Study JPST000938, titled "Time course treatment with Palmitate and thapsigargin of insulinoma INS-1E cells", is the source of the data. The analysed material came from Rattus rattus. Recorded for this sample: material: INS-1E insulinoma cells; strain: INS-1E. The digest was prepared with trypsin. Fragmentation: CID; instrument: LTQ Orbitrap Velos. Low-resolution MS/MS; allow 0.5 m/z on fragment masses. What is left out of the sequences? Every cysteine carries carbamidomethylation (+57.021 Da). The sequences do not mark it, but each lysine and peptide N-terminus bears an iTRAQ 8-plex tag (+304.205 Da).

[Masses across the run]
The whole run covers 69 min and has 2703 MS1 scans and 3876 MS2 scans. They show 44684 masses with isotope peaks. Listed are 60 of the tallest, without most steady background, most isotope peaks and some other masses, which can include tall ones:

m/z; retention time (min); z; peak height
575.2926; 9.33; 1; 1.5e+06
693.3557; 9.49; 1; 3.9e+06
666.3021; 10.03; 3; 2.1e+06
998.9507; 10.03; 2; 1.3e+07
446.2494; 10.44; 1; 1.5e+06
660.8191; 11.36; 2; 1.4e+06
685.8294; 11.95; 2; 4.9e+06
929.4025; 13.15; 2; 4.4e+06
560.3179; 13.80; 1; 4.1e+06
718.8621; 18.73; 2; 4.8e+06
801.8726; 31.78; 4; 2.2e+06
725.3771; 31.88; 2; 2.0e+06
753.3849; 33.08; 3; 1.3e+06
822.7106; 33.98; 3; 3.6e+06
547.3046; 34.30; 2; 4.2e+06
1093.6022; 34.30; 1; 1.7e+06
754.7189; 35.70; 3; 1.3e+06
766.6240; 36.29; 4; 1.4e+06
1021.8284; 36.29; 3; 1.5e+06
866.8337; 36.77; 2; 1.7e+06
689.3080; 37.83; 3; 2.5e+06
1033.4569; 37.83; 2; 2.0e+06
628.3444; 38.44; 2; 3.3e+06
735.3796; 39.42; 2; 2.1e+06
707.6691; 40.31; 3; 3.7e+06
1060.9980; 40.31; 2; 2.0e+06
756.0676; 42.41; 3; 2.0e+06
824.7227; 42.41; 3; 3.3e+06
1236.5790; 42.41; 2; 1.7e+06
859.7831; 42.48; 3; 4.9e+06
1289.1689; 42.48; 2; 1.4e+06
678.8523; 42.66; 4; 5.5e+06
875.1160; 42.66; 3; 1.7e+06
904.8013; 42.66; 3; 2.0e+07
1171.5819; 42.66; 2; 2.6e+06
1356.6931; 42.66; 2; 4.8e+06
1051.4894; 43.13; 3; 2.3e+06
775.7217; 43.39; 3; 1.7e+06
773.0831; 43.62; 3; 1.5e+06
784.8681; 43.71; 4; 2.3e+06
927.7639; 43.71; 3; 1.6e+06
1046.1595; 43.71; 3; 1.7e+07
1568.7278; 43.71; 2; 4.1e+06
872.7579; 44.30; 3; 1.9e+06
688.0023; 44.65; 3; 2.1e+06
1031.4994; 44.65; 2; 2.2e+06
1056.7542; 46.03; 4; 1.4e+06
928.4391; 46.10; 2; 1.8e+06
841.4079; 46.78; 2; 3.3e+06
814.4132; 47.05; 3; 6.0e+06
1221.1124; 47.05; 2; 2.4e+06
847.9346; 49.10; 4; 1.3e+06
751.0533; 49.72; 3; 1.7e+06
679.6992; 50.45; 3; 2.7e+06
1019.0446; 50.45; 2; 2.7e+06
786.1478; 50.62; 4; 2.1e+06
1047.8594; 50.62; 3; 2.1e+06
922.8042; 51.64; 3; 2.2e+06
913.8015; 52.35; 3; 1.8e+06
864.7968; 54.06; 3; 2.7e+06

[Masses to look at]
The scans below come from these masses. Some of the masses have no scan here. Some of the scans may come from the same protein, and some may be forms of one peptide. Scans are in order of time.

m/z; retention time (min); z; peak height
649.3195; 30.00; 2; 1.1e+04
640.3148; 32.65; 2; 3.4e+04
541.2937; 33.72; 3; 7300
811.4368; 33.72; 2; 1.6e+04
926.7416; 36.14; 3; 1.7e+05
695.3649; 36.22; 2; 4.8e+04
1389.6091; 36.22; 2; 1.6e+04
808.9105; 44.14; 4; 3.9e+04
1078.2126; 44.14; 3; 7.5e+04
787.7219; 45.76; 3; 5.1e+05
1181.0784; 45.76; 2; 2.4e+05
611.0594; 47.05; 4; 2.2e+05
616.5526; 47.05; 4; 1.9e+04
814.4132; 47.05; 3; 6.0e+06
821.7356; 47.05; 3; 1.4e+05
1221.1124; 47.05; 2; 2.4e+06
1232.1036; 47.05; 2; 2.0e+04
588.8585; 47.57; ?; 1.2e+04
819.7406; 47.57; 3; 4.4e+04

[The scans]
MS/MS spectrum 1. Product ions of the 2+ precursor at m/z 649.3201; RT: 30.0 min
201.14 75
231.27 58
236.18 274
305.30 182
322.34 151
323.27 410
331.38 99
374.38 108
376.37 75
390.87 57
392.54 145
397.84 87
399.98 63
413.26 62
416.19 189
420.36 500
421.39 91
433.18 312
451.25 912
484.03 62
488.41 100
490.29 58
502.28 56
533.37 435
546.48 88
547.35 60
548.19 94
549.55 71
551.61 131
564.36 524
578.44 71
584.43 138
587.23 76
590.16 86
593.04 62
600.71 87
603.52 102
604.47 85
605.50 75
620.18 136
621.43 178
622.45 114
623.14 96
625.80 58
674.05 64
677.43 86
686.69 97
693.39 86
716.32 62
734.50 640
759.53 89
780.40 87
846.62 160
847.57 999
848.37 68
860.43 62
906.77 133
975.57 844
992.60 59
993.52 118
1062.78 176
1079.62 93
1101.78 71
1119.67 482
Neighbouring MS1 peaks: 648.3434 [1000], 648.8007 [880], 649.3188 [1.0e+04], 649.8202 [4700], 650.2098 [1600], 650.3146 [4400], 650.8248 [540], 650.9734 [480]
Top candidate: SGGDILQSGC
Probability: 0.99
Source protein: Thioredoxin reductase 1, cytoplasmic (Txnrd1, O89049, Rattus norvegicus)
Ions assigned: {"b6": 847.57, "y4": 451.25, "b7": 975.57, "b5": 734.50, "y5": 564.36, "b9": 1119.67, "y3": 323.27, "y2": 236.18, "b4": 621.43, "b8": 1062.78, "b4-H2O": 603.52, "b3-H2O": 488.41, "y6": 677.43, "b9-H2O": 1101.78}

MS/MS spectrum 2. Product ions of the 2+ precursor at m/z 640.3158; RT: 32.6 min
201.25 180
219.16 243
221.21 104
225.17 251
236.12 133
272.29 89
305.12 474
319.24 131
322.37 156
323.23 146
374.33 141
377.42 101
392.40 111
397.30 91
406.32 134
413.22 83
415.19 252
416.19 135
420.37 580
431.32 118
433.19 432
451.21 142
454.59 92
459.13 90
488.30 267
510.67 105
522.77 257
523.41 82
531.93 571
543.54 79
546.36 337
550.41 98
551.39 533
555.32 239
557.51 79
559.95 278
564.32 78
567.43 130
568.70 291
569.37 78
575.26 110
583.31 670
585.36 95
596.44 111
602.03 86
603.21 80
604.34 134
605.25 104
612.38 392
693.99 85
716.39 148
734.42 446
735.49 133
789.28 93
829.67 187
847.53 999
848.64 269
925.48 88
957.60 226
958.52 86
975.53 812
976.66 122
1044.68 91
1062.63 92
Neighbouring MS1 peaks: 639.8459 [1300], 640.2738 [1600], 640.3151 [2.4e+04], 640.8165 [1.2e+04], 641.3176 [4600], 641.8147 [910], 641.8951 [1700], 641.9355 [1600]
Top candidate: SGGDILQS(-h2o)GC
Probability: 0.45
Next best: S(-h2o)GGDILQSGC (0.35)
These differ only in where the modification sits.
Source protein: Thioredoxin reductase 1, cytoplasmic (Txnrd1, O89049, Rattus norvegicus)
Ions assigned, assuming the first: {"b6": 847.53, "b7": 975.53, "y3": 305.12, "b5": 734.42, "y4": 433.19, "y5": 546.36, "b6 13C": 848.64, "b3-H2O": 488.30, "y4-H2O": 415.19, "b7-H2O": 957.60, "b5-H2O": 716.39, "y2": 236.12, "b5 13C": 735.49, "b7 13C": 976.66, "b2-H2O": 431.32, "b1": 392.40, "b8": 1044.68}

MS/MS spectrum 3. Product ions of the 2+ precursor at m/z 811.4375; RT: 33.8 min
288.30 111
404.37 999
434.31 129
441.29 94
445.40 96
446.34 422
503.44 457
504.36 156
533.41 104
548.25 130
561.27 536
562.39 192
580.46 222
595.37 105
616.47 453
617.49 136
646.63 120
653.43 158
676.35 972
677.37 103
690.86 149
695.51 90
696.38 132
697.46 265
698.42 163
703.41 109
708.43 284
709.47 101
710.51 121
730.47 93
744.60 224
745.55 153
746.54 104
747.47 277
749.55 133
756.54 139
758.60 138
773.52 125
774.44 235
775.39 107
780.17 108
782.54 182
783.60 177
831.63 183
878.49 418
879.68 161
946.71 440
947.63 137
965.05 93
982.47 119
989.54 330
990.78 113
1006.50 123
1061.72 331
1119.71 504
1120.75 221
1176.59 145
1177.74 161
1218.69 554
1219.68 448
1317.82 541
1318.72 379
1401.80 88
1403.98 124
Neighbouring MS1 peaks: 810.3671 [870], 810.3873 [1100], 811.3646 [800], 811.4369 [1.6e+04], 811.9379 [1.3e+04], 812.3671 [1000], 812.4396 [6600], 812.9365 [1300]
Top candidate: VVIQSN(deam)DDIASR
Probability: 0.99
Source protein: ubiquitinyl hydrolase 1 (Usp9x, A0A0G2K2C7, Rattus norvegicus)
Ions assigned: {"b1": 404.37, "y6": 676.35, "y11": 1218.69, "y5": 561.27, "y10": 1119.71, "b2": 503.44, "b3": 616.47, "y11 13C": 1219.68, "b6": 946.71, "y4": 446.34, "y8": 878.49, "b7": 1061.72, "y9-NH3": 989.54, "y7-NH3": 774.44, "b4": 744.60, "y10 13C": 1120.75, "y5 13C": 562.39, "b5": 831.63, "y8 13C": 879.68, "b2 13C": 504.36, "b8": 1176.59, "b6 13C": 947.63, "b3 13C": 617.49, "y9": 1006.50, "y7-NH3 13C": 775.39, "y6 13C": 677.37}

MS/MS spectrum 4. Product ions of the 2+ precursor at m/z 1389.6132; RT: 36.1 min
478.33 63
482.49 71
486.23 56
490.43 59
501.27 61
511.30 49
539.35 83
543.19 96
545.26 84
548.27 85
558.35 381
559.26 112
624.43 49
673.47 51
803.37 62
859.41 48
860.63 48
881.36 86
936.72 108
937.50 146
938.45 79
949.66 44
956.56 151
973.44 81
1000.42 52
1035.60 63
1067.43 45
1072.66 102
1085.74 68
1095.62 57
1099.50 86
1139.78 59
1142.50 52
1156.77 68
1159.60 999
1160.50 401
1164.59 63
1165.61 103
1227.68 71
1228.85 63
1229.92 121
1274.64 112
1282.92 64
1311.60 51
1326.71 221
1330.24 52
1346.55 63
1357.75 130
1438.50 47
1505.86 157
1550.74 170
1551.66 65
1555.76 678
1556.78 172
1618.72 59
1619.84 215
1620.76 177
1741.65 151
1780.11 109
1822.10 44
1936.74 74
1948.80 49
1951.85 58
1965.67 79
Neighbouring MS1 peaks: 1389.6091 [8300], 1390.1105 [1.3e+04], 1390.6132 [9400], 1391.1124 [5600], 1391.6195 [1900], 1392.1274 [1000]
Top candidate: AYM(ox)QGEVEFEDGENGEDGAASPR
Probability: 0.99
Source protein: Inositol 1,4,5-trisphosphate-gated calcium channel ITPR1 (Itpr1, P29994, Rattus norvegicus)
Ions assigned: {"y12": 1159.60, "y12 13C": 1160.50, "y6": 558.35, "b11": 1619.84, "b11 13C": 1620.76, "y15": 1550.74, "y10-NH3": 956.56, "b9-H2O": 1357.75, "y13": 1274.64, "y6 13C": 559.26, "b7": 1099.50, "b2": 539.35, "y10": 973.44, "y15 13C": 1551.66, "y5": 501.27, "b6": 1000.42, "y12-NH3": 1142.50, "y7": 673.47, "a2": 511.30, "y9": 859.41}

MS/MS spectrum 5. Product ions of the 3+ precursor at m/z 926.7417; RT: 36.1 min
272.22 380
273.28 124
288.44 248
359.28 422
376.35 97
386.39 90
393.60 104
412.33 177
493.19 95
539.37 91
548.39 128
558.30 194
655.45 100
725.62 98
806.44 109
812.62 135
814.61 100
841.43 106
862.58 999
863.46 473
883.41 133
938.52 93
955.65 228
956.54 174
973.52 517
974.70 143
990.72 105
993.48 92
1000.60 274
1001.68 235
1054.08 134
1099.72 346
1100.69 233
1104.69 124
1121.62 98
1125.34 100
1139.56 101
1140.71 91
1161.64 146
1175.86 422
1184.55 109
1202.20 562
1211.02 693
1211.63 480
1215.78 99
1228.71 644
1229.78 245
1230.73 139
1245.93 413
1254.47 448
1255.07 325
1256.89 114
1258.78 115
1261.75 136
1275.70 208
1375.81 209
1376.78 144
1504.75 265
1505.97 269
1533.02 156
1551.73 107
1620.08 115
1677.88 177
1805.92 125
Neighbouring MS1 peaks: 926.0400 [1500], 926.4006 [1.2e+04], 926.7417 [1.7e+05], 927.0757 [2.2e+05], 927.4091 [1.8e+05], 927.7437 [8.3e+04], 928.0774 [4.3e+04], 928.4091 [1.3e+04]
Same neutral mass as scan 4, at another charge and at about the same time. The peaks in common include scan 4's b2, b6, b7, y6 and y10.
Top candidate: AYM(ox)QGEVEFEDGENGEDGAASPR
Probability: 0.99
Source protein: Inositol 1,4,5-trisphosphate-gated calcium channel ITPR1 (Itpr1, P29994, Rattus norvegicus)
Ions assigned: {"b8": 1228.71, "y22 2+": 1202.20, "y10": 973.52, "b8-NH3": 1211.63, "b21 2+": 1254.47, "y3": 359.28, "y2": 272.22, "b7": 1099.72, "b6": 1000.60, "b10": 1504.75, "b8 13C": 1229.78, "b7 13C": 1100.69, "b9": 1375.81, "y6": 558.30, "y4-H2O": 412.33, "b9 13C": 1376.78, "y10 13C": 974.70, "b13": 1805.92, "y9-H2O": 841.43, "b18 2+": 1139.56, "y7-H2O": 655.45, "b4": 814.61, "b1": 376.35, "b2": 539.37}

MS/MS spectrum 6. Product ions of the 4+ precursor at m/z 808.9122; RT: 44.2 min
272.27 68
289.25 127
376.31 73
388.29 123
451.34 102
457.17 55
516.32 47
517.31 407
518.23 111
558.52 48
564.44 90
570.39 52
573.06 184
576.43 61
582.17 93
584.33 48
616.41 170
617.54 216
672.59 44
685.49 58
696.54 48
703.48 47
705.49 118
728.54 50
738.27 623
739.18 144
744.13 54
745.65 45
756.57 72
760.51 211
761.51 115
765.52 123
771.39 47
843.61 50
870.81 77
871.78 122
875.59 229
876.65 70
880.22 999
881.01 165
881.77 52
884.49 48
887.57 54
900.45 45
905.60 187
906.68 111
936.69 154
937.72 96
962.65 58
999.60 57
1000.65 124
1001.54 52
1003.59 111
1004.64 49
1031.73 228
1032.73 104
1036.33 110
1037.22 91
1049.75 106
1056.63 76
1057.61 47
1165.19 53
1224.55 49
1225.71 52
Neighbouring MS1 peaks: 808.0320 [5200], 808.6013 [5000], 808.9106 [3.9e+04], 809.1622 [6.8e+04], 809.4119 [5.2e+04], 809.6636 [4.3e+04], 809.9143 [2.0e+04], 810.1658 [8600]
Top candidate: ASLETVGSLAQLPDQQDTAQDGSVEVNR
Probability: 0.99
Source protein: Golgin A3 (Golga3, D3ZLD5, Rattus norvegicus)
Ions assigned: {"y16 2+": 880.22, "b12 2+": 738.27, "y4": 517.31, "y8": 875.59, "b8-H2O": 1031.73, "b10 2+": 617.54, "y7": 760.51, "b6": 905.60, "y5": 616.41, "y17 2+": 936.69, "y2": 289.25, "y18 2+": 1000.65, "y3": 388.29, "b4": 705.49, "y7 13C": 761.51, "y9": 1003.59, "y4 13C": 518.23, "b6 13C": 906.68, "y19 2+": 1036.33, "b8": 1049.75, "b8-H2O 13C": 1032.73, "y10-H2O": 1056.63, "b1": 376.31, "y8 13C": 876.65, "y2-NH3": 272.27, "b3": 576.43, "y6-H2O": 685.49, "b7": 962.65, "b6-H2O": 887.57, "y9 13C": 1004.64, "b3-H2O": 558.52, "y6": 703.48}

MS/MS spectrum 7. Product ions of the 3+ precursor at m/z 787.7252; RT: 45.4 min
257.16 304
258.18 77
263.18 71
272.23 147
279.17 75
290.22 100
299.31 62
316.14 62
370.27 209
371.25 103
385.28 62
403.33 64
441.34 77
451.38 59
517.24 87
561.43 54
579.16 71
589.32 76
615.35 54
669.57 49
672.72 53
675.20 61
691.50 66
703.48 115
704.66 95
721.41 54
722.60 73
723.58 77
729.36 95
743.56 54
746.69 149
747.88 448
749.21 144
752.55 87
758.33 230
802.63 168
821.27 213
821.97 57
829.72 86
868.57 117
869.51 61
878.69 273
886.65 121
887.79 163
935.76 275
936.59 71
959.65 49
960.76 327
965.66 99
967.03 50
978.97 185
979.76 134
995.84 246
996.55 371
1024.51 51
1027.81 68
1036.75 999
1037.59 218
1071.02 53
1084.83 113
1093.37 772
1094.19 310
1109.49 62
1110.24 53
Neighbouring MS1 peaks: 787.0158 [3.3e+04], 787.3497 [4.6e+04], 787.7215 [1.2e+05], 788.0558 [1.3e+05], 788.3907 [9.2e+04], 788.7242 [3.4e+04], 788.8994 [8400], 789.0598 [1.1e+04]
Top candidate: VVAEVYDQERFDNSDLSA
Probability: 0.99
Source protein: Poly(U)-binding-splicing factor PUF60 (Puf60, Q9WV25, Rattus norvegicus)
Ions assigned: {"b15 2+": 1036.75, "b16 2+": 1093.37, "b10 2+": 747.88, "b13 2+": 935.76, "b12 2+": 878.69, "b11 2+": 821.27, "b14 2+": 978.97, "b5": 802.63, "y3-H2O": 272.23, "y8": 868.57, "b4": 703.48, "y3": 290.22, "b6": 965.66, "y6-NH3": 589.32, "y8 13C": 869.51, "y7": 721.41, "y9": 1024.51, "b9 2+": 669.57}

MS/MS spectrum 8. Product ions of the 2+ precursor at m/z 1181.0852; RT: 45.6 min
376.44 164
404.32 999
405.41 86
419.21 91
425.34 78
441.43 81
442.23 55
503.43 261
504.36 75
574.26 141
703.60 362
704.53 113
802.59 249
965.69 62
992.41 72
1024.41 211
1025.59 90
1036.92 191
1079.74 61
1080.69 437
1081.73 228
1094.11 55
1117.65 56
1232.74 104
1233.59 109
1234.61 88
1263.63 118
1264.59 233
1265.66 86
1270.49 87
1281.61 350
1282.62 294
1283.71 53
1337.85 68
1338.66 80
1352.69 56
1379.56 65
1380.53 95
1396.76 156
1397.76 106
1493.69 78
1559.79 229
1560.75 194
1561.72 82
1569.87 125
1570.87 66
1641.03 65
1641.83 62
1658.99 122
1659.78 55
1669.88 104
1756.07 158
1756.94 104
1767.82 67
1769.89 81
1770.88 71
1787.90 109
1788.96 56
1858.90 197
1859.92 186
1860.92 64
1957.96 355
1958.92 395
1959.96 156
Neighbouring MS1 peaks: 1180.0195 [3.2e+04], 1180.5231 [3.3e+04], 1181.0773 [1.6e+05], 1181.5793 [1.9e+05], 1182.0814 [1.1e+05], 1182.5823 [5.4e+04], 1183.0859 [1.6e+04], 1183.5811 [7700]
Same neutral mass as scan 7, at another charge and at about the same time. Recurring here: scan 7's b4, b5 and b6.
Top candidate: VVAEVYDQERFDNSDLSA
Probability: 0.90
Source protein: Poly(U)-binding-splicing factor PUF60 (Puf60, Q9WV25, Rattus norvegicus)
Ions assigned: {"b1": 404.32, "b7": 1080.69, "y17 13C": 1958.92, "b4": 703.60, "y17": 1957.96, "y11": 1281.61, "y11 13C": 1282.62, "b2": 503.43, "b5": 802.59, "y11-NH3": 1264.59, "y13": 1559.79, "b7 13C": 1081.73, "y16": 1858.90, "y13 13C": 1560.75, "y16 13C": 1859.92, "a1": 376.44, "b12": 1756.07, "y12": 1396.76, "y14": 1658.99, "y11-H2O": 1263.63, "b4 13C": 704.53, "y15": 1787.90, "y12 13C": 1397.76, "b12 13C": 1756.94, "y11-NH3 13C": 1265.66, "y15-H2O": 1769.89, "b2 13C": 504.36, "b9": 1337.85, "y12-NH3": 1379.56, "b11": 1641.03, "b6": 965.69, "y15 13C": 1788.96}

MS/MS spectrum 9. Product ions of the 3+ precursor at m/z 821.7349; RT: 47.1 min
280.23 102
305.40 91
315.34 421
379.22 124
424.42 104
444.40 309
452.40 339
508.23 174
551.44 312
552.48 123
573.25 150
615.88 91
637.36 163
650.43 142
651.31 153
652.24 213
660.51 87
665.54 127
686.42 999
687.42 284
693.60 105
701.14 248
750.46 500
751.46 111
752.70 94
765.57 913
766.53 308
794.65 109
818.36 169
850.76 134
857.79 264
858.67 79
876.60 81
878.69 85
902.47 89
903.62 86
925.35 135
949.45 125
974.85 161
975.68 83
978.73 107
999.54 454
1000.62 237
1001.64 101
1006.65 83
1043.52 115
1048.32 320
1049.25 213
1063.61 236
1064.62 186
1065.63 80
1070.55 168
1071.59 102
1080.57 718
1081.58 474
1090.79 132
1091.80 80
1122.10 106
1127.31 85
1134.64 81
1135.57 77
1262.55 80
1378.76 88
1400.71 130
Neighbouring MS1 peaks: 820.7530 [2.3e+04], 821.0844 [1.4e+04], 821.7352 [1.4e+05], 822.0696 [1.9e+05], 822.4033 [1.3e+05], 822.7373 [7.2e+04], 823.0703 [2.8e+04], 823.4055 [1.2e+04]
Top candidate: FVVDLSDQVAPTDIEEGM(ox)R with a sodium ion in place of a proton (+21.982 Da) (unlocalised)
Probability: 0.90
Source protein: 26S proteasome regulatory subunit 7 (Psmc2, Q63347, Rattus norvegicus)
Ions assigned: {"b4": 765.57, "y6": 750.46, "b1": 452.40, "b2": 551.44, "b4 13C": 766.53, "b13 2+": 857.79, "b10 2+": 701.14, "y9": 1063.61, "y9 13C": 1064.62, "y4": 508.23, "y5": 637.36, "b3": 650.43, "b10": 1400.71, "b9 2+": 665.54, "y8-NH3": 949.45, "y3": 379.22, "b2 13C": 552.48, "y6 13C": 751.46, "b15 2+": 978.73, "a1": 424.42, "b5": 878.69, "y18 2+": 1006.65, "y10": 1134.64}

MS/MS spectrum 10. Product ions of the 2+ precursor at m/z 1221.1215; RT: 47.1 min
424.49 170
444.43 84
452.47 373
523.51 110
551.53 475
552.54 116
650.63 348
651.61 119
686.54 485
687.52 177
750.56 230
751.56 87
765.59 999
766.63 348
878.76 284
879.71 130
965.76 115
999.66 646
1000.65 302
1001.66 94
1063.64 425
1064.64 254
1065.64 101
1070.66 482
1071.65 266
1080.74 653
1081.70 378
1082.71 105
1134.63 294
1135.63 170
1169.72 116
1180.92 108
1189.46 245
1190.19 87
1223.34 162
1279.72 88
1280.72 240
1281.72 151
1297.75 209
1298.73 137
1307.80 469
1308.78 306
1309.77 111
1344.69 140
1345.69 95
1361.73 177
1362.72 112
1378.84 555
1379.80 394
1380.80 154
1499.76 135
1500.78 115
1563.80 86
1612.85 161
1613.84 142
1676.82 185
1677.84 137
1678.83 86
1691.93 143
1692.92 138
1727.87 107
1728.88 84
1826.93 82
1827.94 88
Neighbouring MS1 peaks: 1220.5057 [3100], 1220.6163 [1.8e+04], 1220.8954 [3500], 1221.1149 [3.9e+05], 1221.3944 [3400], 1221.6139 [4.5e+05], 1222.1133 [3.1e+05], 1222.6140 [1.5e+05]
Compared with scan 9, this peptide measures about 21.95 Da lighter. The peaks in common include that scan's b1, b2, b3, b4, b5, y6, y9 and y10. Shifted by that mass: that scan's b10 to 1378.84.
Top candidate: FVVDLSDQVAPTDIEEGM(ox)R
Probability: 0.90
Source protein: 26S proteasome regulatory subunit 7 (Psmc2, Q63347, Rattus norvegicus)
Ions assigned: {"b4": 765.59, "b7": 1080.74, "b10": 1378.84, "b2": 551.53, "b9": 1307.80, "y9": 1063.64, "b10 13C": 1379.80, "b7 13C": 1081.70, "b1": 452.47, "b3": 650.63, "b4 13C": 766.63, "b9 13C": 1308.78, "y10": 1134.63, "b5": 878.76, "y9 13C": 1064.64, "y6": 750.56, "y15": 1676.82, "y12": 1361.73, "y10 13C": 1135.63, "a1": 424.49, "b13": 1691.93, "b13 13C": 1692.92, "y15 13C": 1677.84, "b5 13C": 879.71, "b3 13C": 651.61, "b2 13C": 552.54, "b6": 965.76, "y12 13C": 1362.72, "a2": 523.51, "y6 13C": 751.56, "y14": 1563.80}

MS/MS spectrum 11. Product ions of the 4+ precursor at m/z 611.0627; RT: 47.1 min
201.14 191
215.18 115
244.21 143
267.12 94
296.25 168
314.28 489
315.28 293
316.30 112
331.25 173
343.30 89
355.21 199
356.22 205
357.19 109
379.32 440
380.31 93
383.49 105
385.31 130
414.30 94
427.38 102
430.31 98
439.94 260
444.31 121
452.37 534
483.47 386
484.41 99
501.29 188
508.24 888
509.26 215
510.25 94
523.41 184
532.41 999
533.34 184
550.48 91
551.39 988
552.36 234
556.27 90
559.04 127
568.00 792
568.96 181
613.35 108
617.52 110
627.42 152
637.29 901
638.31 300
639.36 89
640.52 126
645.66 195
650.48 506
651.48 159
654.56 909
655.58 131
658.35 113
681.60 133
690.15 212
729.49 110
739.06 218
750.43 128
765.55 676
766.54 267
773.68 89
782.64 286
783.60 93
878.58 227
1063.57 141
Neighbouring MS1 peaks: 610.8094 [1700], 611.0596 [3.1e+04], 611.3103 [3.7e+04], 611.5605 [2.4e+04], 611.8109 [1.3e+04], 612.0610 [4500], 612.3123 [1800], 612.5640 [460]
The same neutral mass as scan 10, at another charge and at about the same time. Recurring here: scan 10's b1, b2, b3, b4, b5, y6 and y9.
Top candidate: FVVDLSDQVAPTDIEEGM(ox)R
Probability: 0.90
Source protein: 26S proteasome regulatory subunit 7 (Psmc2, Q63347, Rattus norvegicus)
Ions assigned: {"y9 2+": 532.41, "b2": 551.39, "b9 2+": 654.56, "y5": 637.29, "y4": 508.24, "y10 2+": 568.00, "b4": 765.55, "b1": 452.37, "b3": 650.48, "y3": 379.32, "y5 13C": 638.31, "y14 2+": 782.64, "b4 13C": 766.54, "b2 13C": 552.36, "b5": 878.58, "y13 2+": 739.06, "y4 13C": 509.26, "b10 2+": 690.15, "a2 or y9-H2O 2+": 523.41, "b3 13C": 651.48, "y9": 1063.57, "y12 2+": 681.60, "y6": 750.43, "b11-H2O 2+": 729.49, "y11 2+": 617.52, "y3 13C": 380.31}

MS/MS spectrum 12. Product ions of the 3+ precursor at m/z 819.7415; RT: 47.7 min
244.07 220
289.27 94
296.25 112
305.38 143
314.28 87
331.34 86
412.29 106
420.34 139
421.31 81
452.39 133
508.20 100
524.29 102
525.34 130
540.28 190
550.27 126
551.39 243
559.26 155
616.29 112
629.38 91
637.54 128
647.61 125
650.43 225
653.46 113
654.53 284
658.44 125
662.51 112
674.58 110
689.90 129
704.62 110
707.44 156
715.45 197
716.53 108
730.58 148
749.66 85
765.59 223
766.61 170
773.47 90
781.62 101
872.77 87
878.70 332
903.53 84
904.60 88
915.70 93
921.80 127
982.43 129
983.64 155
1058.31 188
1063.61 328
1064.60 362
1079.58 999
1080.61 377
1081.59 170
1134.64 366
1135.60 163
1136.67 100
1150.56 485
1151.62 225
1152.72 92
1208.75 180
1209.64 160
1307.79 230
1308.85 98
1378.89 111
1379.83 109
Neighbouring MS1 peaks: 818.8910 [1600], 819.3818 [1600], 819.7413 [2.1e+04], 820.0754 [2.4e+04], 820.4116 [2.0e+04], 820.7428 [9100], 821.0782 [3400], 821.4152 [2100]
Against scan 10, this peptide measures about 15.97 Da heavier. Recurring here: that scan's b1, b2, b3, b4, b5, b9 and b10. Shifted by that mass: scan 10's y9 to 1079.58, y10 to 1150.56.
Top candidate: FVVDLSDQVAPTDIEEGM(diox)R
Probability: 0.80
Source protein: 26S proteasome regulatory subunit 7 (Psmc2, Q63347, Rattus norvegicus), if the peptide is right
Ions assigned: {"y9": 1079.58, "y10": 1150.56, "b5": 878.70, "b9 2+": 654.53, "b2": 551.39, "b9": 1307.79, "y10 13C": 1151.62, "b3": 650.43, "b4": 765.59, "y9 2+": 540.28, "b8": 1208.75, "b8 13C": 1209.64, "b1": 452.39, "y8": 982.43, "y5": 653.46, "b10": 1378.89, "b10 13C": 1379.83, "y4": 524.29, "b9 13C": 1308.85, "y16 2+": 904.60}

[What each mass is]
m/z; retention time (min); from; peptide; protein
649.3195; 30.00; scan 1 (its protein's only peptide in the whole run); SGGDILQSGC; Txnrd1 (rests on one peptide)
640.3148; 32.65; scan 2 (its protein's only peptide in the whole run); SGGDILQS(-h2o)GC (site uncertain); Txnrd1 (rests on one peptide)
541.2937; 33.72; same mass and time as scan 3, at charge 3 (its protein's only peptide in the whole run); VVIQSN(deam)DDIASR; Usp9x (rests on one peptide)
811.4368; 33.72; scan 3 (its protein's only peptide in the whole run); VVIQSN(deam)DDIASR; Usp9x (rests on one peptide)
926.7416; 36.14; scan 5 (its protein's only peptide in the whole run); AYM(ox)QGEVEFEDGENGEDGAASPR; Itpr1 (rests on one peptide)
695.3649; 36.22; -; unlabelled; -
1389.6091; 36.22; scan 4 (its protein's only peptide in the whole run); AYM(ox)QGEVEFEDGENGEDGAASPR; Itpr1 (rests on one peptide)
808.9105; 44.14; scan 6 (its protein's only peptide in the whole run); ASLETVGSLAQLPDQQDTAQDGSVEVNR; Golga3 (rests on one peptide)
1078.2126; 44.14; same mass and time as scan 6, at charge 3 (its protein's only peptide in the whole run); ASLETVGSLAQLPDQQDTAQDGSVEVNR; Golga3 (rests on one peptide)
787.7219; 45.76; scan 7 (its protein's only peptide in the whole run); VVAEVYDQERFDNSDLSA; Puf60 (rests on one peptide)
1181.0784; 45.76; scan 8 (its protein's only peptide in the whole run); VVAEVYDQERFDNSDLSA; Puf60 (rests on one peptide)
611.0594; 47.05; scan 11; FVVDLSDQVAPTDIEEGM(ox)R; Psmc2
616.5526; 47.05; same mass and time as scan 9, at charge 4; FVVDLSDQVAPTDIEEGM(ox)R with a sodium ion in place of a proton (+21.982 Da) (unlocalised); Psmc2
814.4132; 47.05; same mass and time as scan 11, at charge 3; FVVDLSDQVAPTDIEEGM(ox)R; Psmc2
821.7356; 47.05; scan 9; FVVDLSDQVAPTDIEEGM(ox)R + a sodium ion in place of a proton (+21.982 Da) (site open); Psmc2
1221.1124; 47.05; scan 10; FVVDLSDQVAPTDIEEGM(ox)R; Psmc2
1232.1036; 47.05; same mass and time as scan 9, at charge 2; FVVDLSDQVAPTDIEEGM(ox)R, carrying a sodium ion in place of a proton (+21.982 Da) at an undetermined site; Psmc2
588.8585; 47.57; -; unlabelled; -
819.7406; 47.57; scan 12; FVVDLSDQVAPTDIEEGM(diox)R (uncertain); Psmc2, if the peptide is right